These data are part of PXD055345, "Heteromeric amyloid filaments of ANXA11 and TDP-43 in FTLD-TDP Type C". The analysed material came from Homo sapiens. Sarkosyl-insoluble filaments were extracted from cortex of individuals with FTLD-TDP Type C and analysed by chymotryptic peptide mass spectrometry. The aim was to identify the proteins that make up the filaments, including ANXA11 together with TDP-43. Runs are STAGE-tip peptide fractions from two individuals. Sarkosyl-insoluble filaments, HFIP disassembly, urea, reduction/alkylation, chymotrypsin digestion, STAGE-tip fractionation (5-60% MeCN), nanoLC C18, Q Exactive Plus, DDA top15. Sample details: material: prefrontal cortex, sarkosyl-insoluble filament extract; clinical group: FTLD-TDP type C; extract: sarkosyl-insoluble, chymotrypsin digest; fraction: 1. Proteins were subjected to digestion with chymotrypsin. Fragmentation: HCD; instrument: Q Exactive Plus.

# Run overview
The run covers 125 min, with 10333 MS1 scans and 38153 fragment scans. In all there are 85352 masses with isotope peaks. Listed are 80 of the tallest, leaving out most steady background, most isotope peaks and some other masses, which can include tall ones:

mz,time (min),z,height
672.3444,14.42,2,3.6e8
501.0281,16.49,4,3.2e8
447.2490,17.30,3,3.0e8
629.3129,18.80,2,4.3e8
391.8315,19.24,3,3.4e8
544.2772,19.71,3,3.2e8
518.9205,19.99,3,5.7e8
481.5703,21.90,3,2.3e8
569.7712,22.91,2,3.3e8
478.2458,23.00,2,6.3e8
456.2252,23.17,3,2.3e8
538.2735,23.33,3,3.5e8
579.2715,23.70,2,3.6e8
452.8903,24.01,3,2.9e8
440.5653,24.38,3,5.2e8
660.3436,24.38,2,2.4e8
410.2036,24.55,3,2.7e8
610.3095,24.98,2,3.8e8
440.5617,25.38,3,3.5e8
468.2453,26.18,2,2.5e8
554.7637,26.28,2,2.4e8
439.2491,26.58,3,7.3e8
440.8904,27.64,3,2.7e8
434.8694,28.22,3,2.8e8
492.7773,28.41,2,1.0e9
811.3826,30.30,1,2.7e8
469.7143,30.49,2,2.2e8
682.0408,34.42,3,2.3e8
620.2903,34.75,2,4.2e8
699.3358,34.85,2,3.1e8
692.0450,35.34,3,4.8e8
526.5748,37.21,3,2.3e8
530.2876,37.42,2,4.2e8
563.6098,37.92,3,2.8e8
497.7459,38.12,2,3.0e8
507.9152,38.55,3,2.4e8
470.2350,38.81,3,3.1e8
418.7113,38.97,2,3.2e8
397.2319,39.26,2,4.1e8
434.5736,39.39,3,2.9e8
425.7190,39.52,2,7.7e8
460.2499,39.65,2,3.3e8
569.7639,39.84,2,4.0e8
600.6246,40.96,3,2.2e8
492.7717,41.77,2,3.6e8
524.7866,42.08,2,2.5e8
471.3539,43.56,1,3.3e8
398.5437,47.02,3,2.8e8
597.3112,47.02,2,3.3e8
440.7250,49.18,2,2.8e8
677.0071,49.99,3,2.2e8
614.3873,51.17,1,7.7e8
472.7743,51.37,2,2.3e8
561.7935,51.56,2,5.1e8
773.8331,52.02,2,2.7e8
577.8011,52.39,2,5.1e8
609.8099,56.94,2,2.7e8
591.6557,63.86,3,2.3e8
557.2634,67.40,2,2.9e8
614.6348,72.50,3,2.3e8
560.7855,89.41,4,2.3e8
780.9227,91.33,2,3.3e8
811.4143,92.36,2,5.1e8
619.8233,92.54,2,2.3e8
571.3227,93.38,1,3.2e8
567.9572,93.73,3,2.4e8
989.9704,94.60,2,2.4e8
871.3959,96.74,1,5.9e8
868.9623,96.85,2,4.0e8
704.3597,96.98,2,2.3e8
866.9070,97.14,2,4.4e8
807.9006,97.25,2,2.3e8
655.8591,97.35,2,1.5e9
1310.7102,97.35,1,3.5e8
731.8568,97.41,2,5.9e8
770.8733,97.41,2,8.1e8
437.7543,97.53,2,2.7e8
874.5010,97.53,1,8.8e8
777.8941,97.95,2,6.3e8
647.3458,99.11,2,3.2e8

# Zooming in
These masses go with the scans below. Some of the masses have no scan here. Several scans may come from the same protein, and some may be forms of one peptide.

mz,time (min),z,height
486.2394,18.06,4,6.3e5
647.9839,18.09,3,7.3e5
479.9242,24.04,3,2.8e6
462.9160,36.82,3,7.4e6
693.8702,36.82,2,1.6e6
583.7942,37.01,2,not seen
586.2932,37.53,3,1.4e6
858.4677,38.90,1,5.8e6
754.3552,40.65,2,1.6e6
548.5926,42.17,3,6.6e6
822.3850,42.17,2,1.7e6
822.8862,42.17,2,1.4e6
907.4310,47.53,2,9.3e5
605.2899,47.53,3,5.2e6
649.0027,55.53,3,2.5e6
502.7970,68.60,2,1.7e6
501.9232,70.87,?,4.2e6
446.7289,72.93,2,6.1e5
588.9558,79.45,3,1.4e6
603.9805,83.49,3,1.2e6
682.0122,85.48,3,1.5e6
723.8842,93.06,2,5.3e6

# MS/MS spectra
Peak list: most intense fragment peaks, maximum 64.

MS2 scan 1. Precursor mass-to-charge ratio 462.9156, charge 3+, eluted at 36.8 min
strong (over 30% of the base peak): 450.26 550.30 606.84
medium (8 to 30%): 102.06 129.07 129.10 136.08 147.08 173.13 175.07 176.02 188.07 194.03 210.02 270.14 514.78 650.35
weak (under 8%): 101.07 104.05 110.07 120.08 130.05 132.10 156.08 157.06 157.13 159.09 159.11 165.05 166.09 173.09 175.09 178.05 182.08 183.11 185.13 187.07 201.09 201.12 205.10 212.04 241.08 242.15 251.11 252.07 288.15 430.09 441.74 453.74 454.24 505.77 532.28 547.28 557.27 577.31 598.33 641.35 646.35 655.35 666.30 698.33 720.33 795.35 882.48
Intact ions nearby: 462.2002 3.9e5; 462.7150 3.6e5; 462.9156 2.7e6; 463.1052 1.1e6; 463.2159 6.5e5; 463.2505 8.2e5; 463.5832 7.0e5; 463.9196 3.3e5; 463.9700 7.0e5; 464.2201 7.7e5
Marked peaks:
547.28	y5
646.35	y6 +V
450.26	y8(2+) +PR
514.78	y9(2+) +E
550.30	y10(2+) +A
606.84	y11(2+) +L
650.35	y12(2+) +S
175.07	b2 +SS
288.15	b3 +L
187.07	y2-18
882.48	y8-17
441.74	y8-17(2+)
505.77	y9-18(2+)
598.33	y11-17(2+)
641.35	y12-18(2+)
157.06	b2-18
270.14	b3-18
147.08	a2
157.13	internal LA-28
173.09	internal AE-28
173.13	internal SL-28
183.11	internal SL-18
185.13	internal LA
201.09	internal AE
201.12	internal SL
454.24	internal AEPR
102.06	E immonium
Interpretation: SSLAEPRVSVREG
Probability: 0.99

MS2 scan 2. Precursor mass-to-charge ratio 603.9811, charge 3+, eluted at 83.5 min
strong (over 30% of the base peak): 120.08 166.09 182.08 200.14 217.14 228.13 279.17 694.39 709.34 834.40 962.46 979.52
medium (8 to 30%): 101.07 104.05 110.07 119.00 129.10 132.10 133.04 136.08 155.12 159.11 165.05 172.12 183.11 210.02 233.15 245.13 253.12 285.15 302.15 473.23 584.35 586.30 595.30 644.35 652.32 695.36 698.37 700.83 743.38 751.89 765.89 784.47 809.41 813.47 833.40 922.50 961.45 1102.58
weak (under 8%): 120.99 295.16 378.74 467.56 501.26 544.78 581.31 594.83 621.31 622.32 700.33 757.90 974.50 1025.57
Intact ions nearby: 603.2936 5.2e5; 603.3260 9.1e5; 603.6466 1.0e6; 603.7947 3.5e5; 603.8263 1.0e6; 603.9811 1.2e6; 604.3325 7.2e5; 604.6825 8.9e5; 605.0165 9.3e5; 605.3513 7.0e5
Marked peaks:
166.09	y1 +F
279.17	y2 +L
584.35	b5
784.47	b7 +SI
501.26	b9(2+) +GC(+57.02)
544.78	b10(2+) +S
595.30	b11(2+) +T
652.32	b12(2+) +N
709.34	b13(2+) +N
765.89	b14(2+) +I
700.33	b13-18(2+)
700.83	b13-17(2+)
120.08	F immonium
133.04	C(cam) immonium
Interpretation: RKIADSIGC(+57.02)STNNILF picked at isotope +1
Probability: 0.99

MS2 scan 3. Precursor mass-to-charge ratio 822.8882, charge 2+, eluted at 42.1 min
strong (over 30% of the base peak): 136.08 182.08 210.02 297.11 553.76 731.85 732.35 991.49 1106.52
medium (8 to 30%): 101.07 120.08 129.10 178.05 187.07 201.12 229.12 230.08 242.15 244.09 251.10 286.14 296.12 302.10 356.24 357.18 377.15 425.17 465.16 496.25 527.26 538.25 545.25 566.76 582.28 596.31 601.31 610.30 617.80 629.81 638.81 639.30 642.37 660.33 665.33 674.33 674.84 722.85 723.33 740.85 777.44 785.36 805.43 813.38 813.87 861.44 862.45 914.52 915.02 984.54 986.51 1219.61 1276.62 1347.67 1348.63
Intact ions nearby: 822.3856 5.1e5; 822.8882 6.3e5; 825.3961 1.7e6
Marked peaks:
182.08	y1 +Y
297.11	y2 +D
425.17	y4 +GA
538.25	y5 +L
356.24	b3 +RAK
642.37	b7
805.43	b8 +Y
862.45	b9 +G
991.49	b10 +E
496.25	b10(2+)
1106.52	b11 +D
553.76	b11(2+)
1219.61	b12 +L
610.30	b12(2+)
1276.62	b13 +G
638.81	b13(2+)
1347.67	b14 +A
674.33	b14(2+)
731.85	b15(2+) +D
545.25	b11-17(2+)
601.31	b12-18(2+)
629.81	b13-18(2+)
665.33	b14-18(2+)
722.85	b15-18(2+)
723.33	b15-17(2+)
813.38	p-18(2+)
813.87	p-17(2+)
187.07	internal GE
201.12	internal DL-28
229.12	internal DL
242.15	internal LGA
244.09	internal GAD
286.14	internal DLG
302.10	internal GED
357.18	internal DLGA
465.16	internal YGED
136.08	Y immonium
674.84	b14(2+) iso1
732.35	b15(2+) iso1
Interpretation: RAKTGGAYGEDLGADY picked at isotope +1
Probability: 0.99

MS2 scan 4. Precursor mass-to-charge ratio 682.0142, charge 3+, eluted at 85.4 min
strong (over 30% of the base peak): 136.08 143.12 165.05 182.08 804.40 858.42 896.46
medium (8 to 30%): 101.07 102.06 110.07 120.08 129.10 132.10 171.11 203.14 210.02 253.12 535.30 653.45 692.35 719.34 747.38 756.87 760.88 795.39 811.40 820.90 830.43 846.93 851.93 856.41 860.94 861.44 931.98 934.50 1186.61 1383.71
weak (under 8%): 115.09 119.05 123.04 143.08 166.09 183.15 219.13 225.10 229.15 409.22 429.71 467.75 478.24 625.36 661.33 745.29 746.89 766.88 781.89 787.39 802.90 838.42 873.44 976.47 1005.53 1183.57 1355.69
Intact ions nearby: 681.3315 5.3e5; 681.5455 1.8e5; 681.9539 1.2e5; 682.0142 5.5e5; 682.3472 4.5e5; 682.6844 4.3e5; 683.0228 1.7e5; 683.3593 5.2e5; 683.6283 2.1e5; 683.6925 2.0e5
Marked peaks:
182.08	y1 +Y
253.12	y2 +A
661.33	y6
861.44	y8 +SI
976.47	y9 +D
1186.61	y11 +PL
873.44	y16(2+)
171.11	b2 +GL
787.39	b7
858.42	b8 +A
429.71	b8(2+)
478.24	b9(2+) +P
1183.57	b11 +LD
1383.71	b13 +SI
692.35	b13(2+)
760.88	b14(2+) +H
804.40	b15(2+) +S
860.94	b16(2+) +L
896.46	b17(2+) +A
931.98	b18(2+) +A
795.39	b15-18(2+)
851.93	b16-18(2+)
143.12	a2
830.43	a8
115.09	internal AA-28
143.08	internal AA
225.10	internal HS
409.22	internal HSLA
101.07	Q immonium
110.07	H immonium
136.08	Y immonium
Interpretation: GLQC(+57.02)TRAAPLDSIHSLAAY
Probability: 0.99

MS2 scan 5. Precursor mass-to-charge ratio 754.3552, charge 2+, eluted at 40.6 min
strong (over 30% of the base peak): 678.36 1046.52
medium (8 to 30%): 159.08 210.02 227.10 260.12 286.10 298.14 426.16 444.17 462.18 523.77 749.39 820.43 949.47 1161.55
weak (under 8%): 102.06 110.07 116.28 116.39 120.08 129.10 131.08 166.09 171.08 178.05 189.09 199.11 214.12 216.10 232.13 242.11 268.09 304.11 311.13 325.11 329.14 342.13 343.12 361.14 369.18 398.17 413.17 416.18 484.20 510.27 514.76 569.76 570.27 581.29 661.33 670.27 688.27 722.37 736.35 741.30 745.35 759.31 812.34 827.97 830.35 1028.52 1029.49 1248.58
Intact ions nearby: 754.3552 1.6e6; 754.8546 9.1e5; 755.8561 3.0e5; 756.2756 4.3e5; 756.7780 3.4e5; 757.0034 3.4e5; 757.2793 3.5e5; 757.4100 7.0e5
Marked peaks:
166.09	y1 +F
510.27	y4 +RTS
678.36	y6 +PA
749.39	y7 +A
820.43	y8 +A
949.47	y9 +E
1046.52	y10 +P
523.77	y10(2+)
1161.55	y11 +D
1248.58	y12 +S
159.08	b2 +TG
260.12	b3 +T
462.18	b5 +SD
688.27	b7 +PE
759.31	b8 +A
830.35	b9 +A
661.33	y6-17
1028.52	y10-18
1029.49	y10-17
514.76	y10-18(2+)
242.11	b3-18
329.14	b4-18
444.17	b5-18
670.27	b7-18
741.30	b8-18
812.34	b9-18
131.08	a2
232.13	a3
745.35	p-18(2+)
171.08	internal TS-18
189.09	internal TS
199.11	internal PE-28
227.10	internal PE
286.10	internal TSD-18
298.14	internal PEA
304.11	internal TSD
342.13	internal DPE
361.14	internal GTSD
369.18	internal PEAA
413.17	internal DPEA
102.06	E immonium
120.08	F immonium
Interpretation: TGTSDPEAAPARTSF
Probability: 0.99

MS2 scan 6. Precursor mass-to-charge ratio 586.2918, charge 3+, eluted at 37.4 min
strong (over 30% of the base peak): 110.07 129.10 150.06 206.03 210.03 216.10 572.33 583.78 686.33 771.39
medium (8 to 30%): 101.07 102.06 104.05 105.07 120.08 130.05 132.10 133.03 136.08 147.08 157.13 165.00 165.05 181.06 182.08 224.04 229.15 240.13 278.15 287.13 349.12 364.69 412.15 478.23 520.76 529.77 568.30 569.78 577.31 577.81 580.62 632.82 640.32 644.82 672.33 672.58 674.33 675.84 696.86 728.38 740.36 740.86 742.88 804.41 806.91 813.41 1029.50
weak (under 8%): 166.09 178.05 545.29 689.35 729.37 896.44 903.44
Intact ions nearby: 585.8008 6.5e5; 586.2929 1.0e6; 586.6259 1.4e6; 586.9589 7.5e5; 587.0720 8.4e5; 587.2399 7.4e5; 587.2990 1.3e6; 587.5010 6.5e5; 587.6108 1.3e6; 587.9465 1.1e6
Marked peaks:
150.06	y1 +M
278.15	y2 +K
478.23	y4 +AE
728.38	y6 +HL
364.69	y6(2+)
771.39	y13(2+)
216.10	b2 +SQ
287.13	b3 +A
1029.50	b9
583.78	b10(2+) +H
640.32	b11(2+) +L
675.84	b12(2+) +A
740.36	b13(2+) +E
804.41	b14(2+) +K
580.62	p-17(3+)
101.07	Q immonium
102.06	E immonium
104.05	M immonium
110.07	H immonium
740.86	b13(2+) iso1
Interpretation: SQAIRENTEHLAEKM
Probability: 0.99

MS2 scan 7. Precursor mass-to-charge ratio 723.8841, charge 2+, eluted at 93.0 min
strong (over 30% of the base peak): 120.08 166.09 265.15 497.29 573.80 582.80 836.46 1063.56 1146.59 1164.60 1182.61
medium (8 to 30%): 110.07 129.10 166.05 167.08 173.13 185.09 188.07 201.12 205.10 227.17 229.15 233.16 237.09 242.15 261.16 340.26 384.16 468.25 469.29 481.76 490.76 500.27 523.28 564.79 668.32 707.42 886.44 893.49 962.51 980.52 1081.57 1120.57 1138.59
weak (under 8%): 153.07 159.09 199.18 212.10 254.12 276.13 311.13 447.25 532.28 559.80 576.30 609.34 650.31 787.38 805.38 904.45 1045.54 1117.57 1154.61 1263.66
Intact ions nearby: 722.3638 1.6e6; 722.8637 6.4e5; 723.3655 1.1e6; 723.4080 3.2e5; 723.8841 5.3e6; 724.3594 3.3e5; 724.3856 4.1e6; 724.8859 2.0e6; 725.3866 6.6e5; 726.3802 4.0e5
Marked peaks:
166.09	y1 +F
265.15	y2 +V
261.16	b2 +FL
497.29	b4 +VH
707.42	b6 +PI
836.46	b7 +E
893.49	b8 +G
447.25	b8(2+)
980.52	b9 +S
490.76	b9(2+)
1081.57	b10 +T
1182.61	b11 +T
962.51	b9-18
481.76	b9-18(2+)
1063.56	b10-18
532.28	b10-18(2+)
1164.60	b11-18
582.80	b11-18(2+)
1263.66	b12-18
233.16	a2
469.29	a4
1154.61	a11
173.13	internal TV-28
201.12	internal TV
110.07	H immonium
120.08	F immonium
Interpretation: FLVHPIEGSTTVF
Probability: 0.99

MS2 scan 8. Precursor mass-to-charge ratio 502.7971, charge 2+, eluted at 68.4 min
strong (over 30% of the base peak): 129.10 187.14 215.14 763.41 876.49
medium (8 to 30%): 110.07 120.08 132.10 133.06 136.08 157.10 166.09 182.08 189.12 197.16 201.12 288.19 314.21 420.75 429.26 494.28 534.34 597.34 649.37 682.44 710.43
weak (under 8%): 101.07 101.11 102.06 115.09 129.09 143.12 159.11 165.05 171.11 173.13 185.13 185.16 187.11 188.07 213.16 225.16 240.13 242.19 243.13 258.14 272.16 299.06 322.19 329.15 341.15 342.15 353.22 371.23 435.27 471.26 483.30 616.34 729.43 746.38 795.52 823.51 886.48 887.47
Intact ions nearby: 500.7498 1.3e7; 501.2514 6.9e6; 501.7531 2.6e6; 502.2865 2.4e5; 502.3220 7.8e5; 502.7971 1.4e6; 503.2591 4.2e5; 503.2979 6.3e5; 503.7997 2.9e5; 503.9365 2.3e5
Marked peaks:
166.09	y1 +F
322.19	y2 +R
435.27	y3 +I
534.34	y4 +V
649.37	y5 +D
763.41	y6 +N
876.49	y7 +L
242.19	b2 +KL
471.26	b4 +ND
746.38	y6-17
225.16	b2-17
101.11	a1
494.28	p-17(2+)
329.15	internal NDV
120.08	F immonium
Interpretation: KLNDVIRF
Probability: 0.99

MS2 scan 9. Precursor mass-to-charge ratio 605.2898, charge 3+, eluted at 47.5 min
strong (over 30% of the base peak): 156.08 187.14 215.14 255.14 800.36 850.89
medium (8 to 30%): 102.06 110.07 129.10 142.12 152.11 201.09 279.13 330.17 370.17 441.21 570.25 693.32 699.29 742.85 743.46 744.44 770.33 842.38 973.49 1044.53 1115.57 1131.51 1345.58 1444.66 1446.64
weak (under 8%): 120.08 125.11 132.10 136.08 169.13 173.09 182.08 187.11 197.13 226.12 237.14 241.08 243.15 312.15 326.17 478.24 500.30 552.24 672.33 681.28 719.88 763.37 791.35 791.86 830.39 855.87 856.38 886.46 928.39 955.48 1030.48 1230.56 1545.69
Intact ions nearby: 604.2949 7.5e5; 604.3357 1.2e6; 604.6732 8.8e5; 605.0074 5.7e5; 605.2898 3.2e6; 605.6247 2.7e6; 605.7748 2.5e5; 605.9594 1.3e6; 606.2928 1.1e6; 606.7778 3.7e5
Marked peaks:
156.08	y1 +H
255.14	y2 +V
370.17	y3 +D
441.21	y4 +A
570.25	y5 +E
699.29	y6 +E
770.33	y7 +A
693.32	y13(2+)
742.85	y14(2+) +V
800.36	y15(2+) +D
850.89	y16(2+) +T
215.14	b2 +LT
330.17	b3 +D
886.46	b8
973.49	b9 +S
1044.53	b10 +A
1115.57	b11 +A
552.24	y5-18
681.28	y6-18
791.35	y15-18(2+)
791.86	y15-17(2+)
197.13	b2-18
312.15	b3-18
955.48	b9-18
478.24	b9-18(2+)
187.14	a2
173.09	internal EA-28
201.09	internal EA
102.06	E immonium
110.07	H immonium
Interpretation: LTDVTREASAAEEADVH
Probability: 0.99

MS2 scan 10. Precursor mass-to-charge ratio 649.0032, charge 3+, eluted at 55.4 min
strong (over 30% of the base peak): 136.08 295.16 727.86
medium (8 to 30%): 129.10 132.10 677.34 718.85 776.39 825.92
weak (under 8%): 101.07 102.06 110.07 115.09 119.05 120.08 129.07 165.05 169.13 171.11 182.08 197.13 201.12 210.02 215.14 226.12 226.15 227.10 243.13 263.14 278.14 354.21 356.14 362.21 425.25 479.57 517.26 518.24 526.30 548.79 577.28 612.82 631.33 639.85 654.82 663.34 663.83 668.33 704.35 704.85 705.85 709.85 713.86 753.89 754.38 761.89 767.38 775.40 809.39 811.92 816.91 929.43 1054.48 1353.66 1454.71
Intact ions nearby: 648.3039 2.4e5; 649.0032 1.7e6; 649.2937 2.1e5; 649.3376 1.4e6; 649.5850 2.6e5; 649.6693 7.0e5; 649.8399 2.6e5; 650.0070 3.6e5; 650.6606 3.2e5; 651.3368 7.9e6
Marked peaks: no ion series assigned
Interpretation: not identified

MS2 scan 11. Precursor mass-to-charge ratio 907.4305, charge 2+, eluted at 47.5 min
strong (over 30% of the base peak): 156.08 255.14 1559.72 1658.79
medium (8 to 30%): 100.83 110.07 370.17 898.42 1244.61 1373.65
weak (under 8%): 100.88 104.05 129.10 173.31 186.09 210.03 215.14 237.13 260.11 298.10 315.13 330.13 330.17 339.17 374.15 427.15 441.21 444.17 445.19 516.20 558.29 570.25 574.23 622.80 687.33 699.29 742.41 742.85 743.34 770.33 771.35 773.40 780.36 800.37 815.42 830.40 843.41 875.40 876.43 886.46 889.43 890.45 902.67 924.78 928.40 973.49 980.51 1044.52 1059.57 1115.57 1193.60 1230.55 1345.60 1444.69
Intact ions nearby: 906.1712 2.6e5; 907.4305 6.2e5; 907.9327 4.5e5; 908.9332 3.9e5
Same neutral mass as scan 9, in a different charge state and at about the same time. Recurring here: scan 9's y2, y3, y4, y5, y6, y7, y14(2+) and y15(2+).
Marked peaks:
156.08	y1 +H
255.14	y2 +V
370.17	y3 +D
441.21	y4 +A
570.25	y5 +E
699.29	y6 +E
770.33	y7 +A
928.40	y9 +SA
742.85	y14(2+)
800.37	y15(2+) +D
215.14	b2 +LT
330.17	b3 +D
815.42	b7
886.46	b8 +A
973.49	b9 +S
1044.52	b10 +A
1115.57	b11 +A
558.29	b11(2+)
1244.61	b12 +E
622.80	b12(2+)
1373.65	b13 +E
687.33	b13(2+)
1444.69	b14 +A
1559.72	b15 +D
780.36	b15(2+)
1658.79	b16 +V
237.13	y2-18
771.35	b15-18(2+)
898.42	p-18(2+)
330.13	internal AEE
110.07	H immonium
Interpretation: LTDVTREASAAEEADVH
Probability: 0.99

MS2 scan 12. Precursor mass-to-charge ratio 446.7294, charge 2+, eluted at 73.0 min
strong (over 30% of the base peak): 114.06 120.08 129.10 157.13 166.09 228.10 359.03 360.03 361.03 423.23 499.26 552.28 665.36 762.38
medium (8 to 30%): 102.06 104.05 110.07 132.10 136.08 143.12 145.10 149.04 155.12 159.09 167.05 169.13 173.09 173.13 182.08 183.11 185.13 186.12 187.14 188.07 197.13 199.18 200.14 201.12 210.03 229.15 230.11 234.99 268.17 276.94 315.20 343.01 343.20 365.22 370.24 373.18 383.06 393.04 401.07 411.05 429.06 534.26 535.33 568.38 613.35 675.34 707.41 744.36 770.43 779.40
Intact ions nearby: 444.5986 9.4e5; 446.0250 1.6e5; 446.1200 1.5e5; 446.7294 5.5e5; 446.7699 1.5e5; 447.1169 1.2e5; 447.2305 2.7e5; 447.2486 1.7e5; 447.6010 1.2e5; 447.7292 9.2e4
Marked peaks:
166.09	y1 +F
423.23	y3 +RT
552.28	y4 +E
665.36	y5 +L
779.40	y6 +N
114.06	b1 +(+42.01)-A
228.10	b2 +N
534.26	y4-18
762.38	y6-17
102.06	E immonium
120.08	F immonium
Interpretation: (+42.01)-ANLERTF
Probability: 0.99

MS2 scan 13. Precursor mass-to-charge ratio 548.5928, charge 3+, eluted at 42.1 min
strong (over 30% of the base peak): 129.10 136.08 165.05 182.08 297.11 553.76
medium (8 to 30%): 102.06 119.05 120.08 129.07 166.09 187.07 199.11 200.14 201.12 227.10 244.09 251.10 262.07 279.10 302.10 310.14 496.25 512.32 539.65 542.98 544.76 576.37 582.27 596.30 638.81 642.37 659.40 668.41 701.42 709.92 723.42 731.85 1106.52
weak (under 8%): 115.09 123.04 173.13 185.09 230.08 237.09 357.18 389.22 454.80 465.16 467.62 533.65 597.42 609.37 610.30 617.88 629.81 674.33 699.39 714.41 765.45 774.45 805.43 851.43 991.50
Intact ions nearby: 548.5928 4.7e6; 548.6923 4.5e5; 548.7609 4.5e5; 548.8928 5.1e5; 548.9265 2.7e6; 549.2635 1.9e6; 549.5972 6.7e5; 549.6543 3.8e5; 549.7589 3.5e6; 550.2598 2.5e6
Marked peaks:
182.08	y1 +Y
297.11	y2 +D
642.37	b7
805.43	b8 +Y
991.50	b10 +GE
496.25	b10(2+)
1106.52	b11 +D
553.76	b11(2+)
610.30	b12(2+) +L
638.81	b13(2+) +G
674.33	b14(2+) +A
731.85	b15(2+) +D
279.10	y2-18
544.76	b11-18(2+)
629.81	b13-18(2+)
129.07	internal GA
187.07	internal GE
200.14	internal AK
244.09	internal GAD
302.10	internal GED
357.18	internal DLGA
465.16	internal YGED
102.06	E immonium
136.08	Y immonium
Interpretation: RAKTGGAYGEDLGADY
Probability: 0.99

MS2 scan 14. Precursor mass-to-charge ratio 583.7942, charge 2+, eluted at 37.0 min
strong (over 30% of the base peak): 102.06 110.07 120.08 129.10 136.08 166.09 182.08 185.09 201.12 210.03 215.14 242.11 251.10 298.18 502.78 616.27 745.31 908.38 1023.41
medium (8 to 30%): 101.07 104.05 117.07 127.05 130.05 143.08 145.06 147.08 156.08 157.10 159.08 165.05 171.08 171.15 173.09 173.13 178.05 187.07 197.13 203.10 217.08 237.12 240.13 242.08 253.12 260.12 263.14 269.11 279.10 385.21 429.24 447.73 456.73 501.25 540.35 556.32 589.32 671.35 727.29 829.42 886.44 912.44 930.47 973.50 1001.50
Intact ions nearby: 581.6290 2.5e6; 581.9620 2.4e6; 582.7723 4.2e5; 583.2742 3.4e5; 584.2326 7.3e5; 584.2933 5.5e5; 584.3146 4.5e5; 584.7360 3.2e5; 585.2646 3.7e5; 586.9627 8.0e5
Marked peaks:
166.09	y1 +F
237.12	y2 +A
829.42	b7
930.47	b8 +T
1001.50	b9 +A
501.25	b9(2+)
912.44	b8-18
456.73	b8-18(2+)
102.06	a1
101.07	Q immonium
120.08	F immonium
Interpretation: ENQRVTTTAF
Probability: 0.30
Also possible: none of these - 0.70

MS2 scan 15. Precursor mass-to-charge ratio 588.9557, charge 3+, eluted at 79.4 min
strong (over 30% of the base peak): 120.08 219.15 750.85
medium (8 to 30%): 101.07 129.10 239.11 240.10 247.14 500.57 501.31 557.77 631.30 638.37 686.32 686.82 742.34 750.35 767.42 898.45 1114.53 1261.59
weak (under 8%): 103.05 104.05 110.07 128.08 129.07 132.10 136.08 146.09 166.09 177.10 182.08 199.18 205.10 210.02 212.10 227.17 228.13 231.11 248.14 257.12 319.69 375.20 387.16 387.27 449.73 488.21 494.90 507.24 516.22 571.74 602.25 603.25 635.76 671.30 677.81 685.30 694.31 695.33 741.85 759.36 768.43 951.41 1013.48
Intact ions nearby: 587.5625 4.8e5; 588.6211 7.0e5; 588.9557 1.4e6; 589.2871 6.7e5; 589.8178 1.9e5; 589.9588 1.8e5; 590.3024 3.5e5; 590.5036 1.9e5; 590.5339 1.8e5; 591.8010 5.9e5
Marked peaks:
132.10	y1 +L
387.27	y3 +RV
501.31	y4 +N
638.37	y5 +H
319.69	y5(2+)
767.42	y6 +E
898.45	y7 +M
449.73	y7(2+)
1013.48	y8 +D
507.24	y8(2+)
1114.53	y9 +T
557.77	y9(2+)
1261.59	y10 +F
631.30	y10(2+)
695.33	y11(2+) +Q
759.36	y12(2+) +Q
247.14	b2 +FV
375.20	b3 +Q
686.32	y11-18(2+)
686.82	y11-17(2+)
750.35	y12-18(2+)
750.85	y12-17(2+)
219.15	a2
228.13	internal VQ
257.12	internal QQ
101.07	Q immonium
104.05	M immonium
110.07	H immonium
120.08	F immonium
Interpretation: FVQQFTDMEHNRVL picked at isotope +1
Probability: 0.99

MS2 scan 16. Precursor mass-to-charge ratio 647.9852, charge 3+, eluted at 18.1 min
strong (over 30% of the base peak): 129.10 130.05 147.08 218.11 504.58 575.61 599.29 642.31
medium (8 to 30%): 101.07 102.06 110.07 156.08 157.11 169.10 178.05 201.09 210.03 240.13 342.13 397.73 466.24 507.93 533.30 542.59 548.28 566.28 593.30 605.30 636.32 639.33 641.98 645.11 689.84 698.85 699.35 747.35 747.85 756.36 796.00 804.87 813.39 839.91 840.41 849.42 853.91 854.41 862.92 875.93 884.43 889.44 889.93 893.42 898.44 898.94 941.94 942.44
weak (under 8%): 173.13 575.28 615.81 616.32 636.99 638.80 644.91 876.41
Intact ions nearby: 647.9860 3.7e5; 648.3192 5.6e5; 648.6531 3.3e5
Marked peaks:
147.08	y1 +Q
218.11	y2 +A
893.42	y17(2+)
397.73	b7(2+)
533.30	b9(2+) +RD
698.85	b12(2+) +ESD
756.36	b13(2+) +D
813.39	b15(2+) +GG
862.92	b16(2+) +V
898.44	b17(2+) +A
130.05	y1-17
201.09	y2-17
689.84	b12-18(2+)
747.35	b13-18(2+)
747.85	b13-17(2+)
804.87	b15-17(2+)
853.91	b16-18(2+)
854.41	b16-17(2+)
889.44	b17-18(2+)
889.93	b17-17(2+)
641.98	p-18(3+)
642.31	p-17(3+)
101.07	Q immonium
102.06	E immonium
699.35	b12(2+) iso1
898.94	b17(2+) iso1
Interpretation: RPVIRGDRDESDDGGVAQ
Probability: 0.90

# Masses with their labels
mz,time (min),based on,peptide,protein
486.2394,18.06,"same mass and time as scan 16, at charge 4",RPVIRGDRDESDDGGVAQ,CEP170B
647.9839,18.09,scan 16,RPVIRGDRDESDDGGVAQ,CEP170B
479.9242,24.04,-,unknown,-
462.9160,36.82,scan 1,SSLAEPRVSVREG,FASN
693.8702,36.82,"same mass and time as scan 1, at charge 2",SSLAEPRVSVREG,FASN
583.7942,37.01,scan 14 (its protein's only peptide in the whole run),ENQRVTTTAF (only a guess),"MROH1, if the peptide is right (rests on one peptide)"
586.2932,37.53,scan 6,SQAIRENTEHLAEKM,CEP170B
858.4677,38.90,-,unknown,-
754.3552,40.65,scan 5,TGTSDPEAAPARTSF,CEP170B
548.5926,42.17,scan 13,RAKTGGAYGEDLGADY,FASN
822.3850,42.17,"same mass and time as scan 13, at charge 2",RAKTGGAYGEDLGADY,FASN
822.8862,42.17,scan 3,RAKTGGAYGEDLGADY picked at isotope +1,FASN
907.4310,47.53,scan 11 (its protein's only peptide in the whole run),LTDVTREASAAEEADVH,ENOPH1 (rests on one peptide)
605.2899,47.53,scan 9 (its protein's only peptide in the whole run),LTDVTREASAAEEADVH,ENOPH1 (rests on one peptide)
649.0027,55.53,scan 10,unknown,-
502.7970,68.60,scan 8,KLNDVIRF,CEP170B
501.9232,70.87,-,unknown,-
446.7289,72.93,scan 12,(+42.01)-ANLERTF,NME2 (or a close relative)
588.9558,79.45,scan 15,FVQQFTDMEHNRVL picked at isotope +1,FASN
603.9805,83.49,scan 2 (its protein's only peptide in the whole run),RKIADSIGC(+57.02)STNNILF picked at isotope +1,ENOPH1 (rests on one peptide)
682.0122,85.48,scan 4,GLQC(+57.02)TRAAPLDSIHSLAAY,FASN
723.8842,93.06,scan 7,FLVHPIEGSTTVF,FASN

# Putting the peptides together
- Scans 1, 3, 4, 7, 13 and 15: 5 peptides of Fatty acid synthase (FASN, P49327). These scans cover residues 2245-2257, 2270-2288, 2371-2384, 2447-2462 and 2499-2511 of its 2511 residues.
- Scans 2, 9 and 11: 2 peptides of Enolase-phosphatase E1 (ENOPH1, Q9UHY7). These scans cover residues 194-226 of its 261 residues.
- Scans 5, 6, 8 and 16: 4 peptides of Centrosomal protein of 170 kDa protein B (CEP170B, Q9Y4F5). These scans cover residues 82-89, 609-626, 1181-1195 and 1444-1458 of its 1589 residues.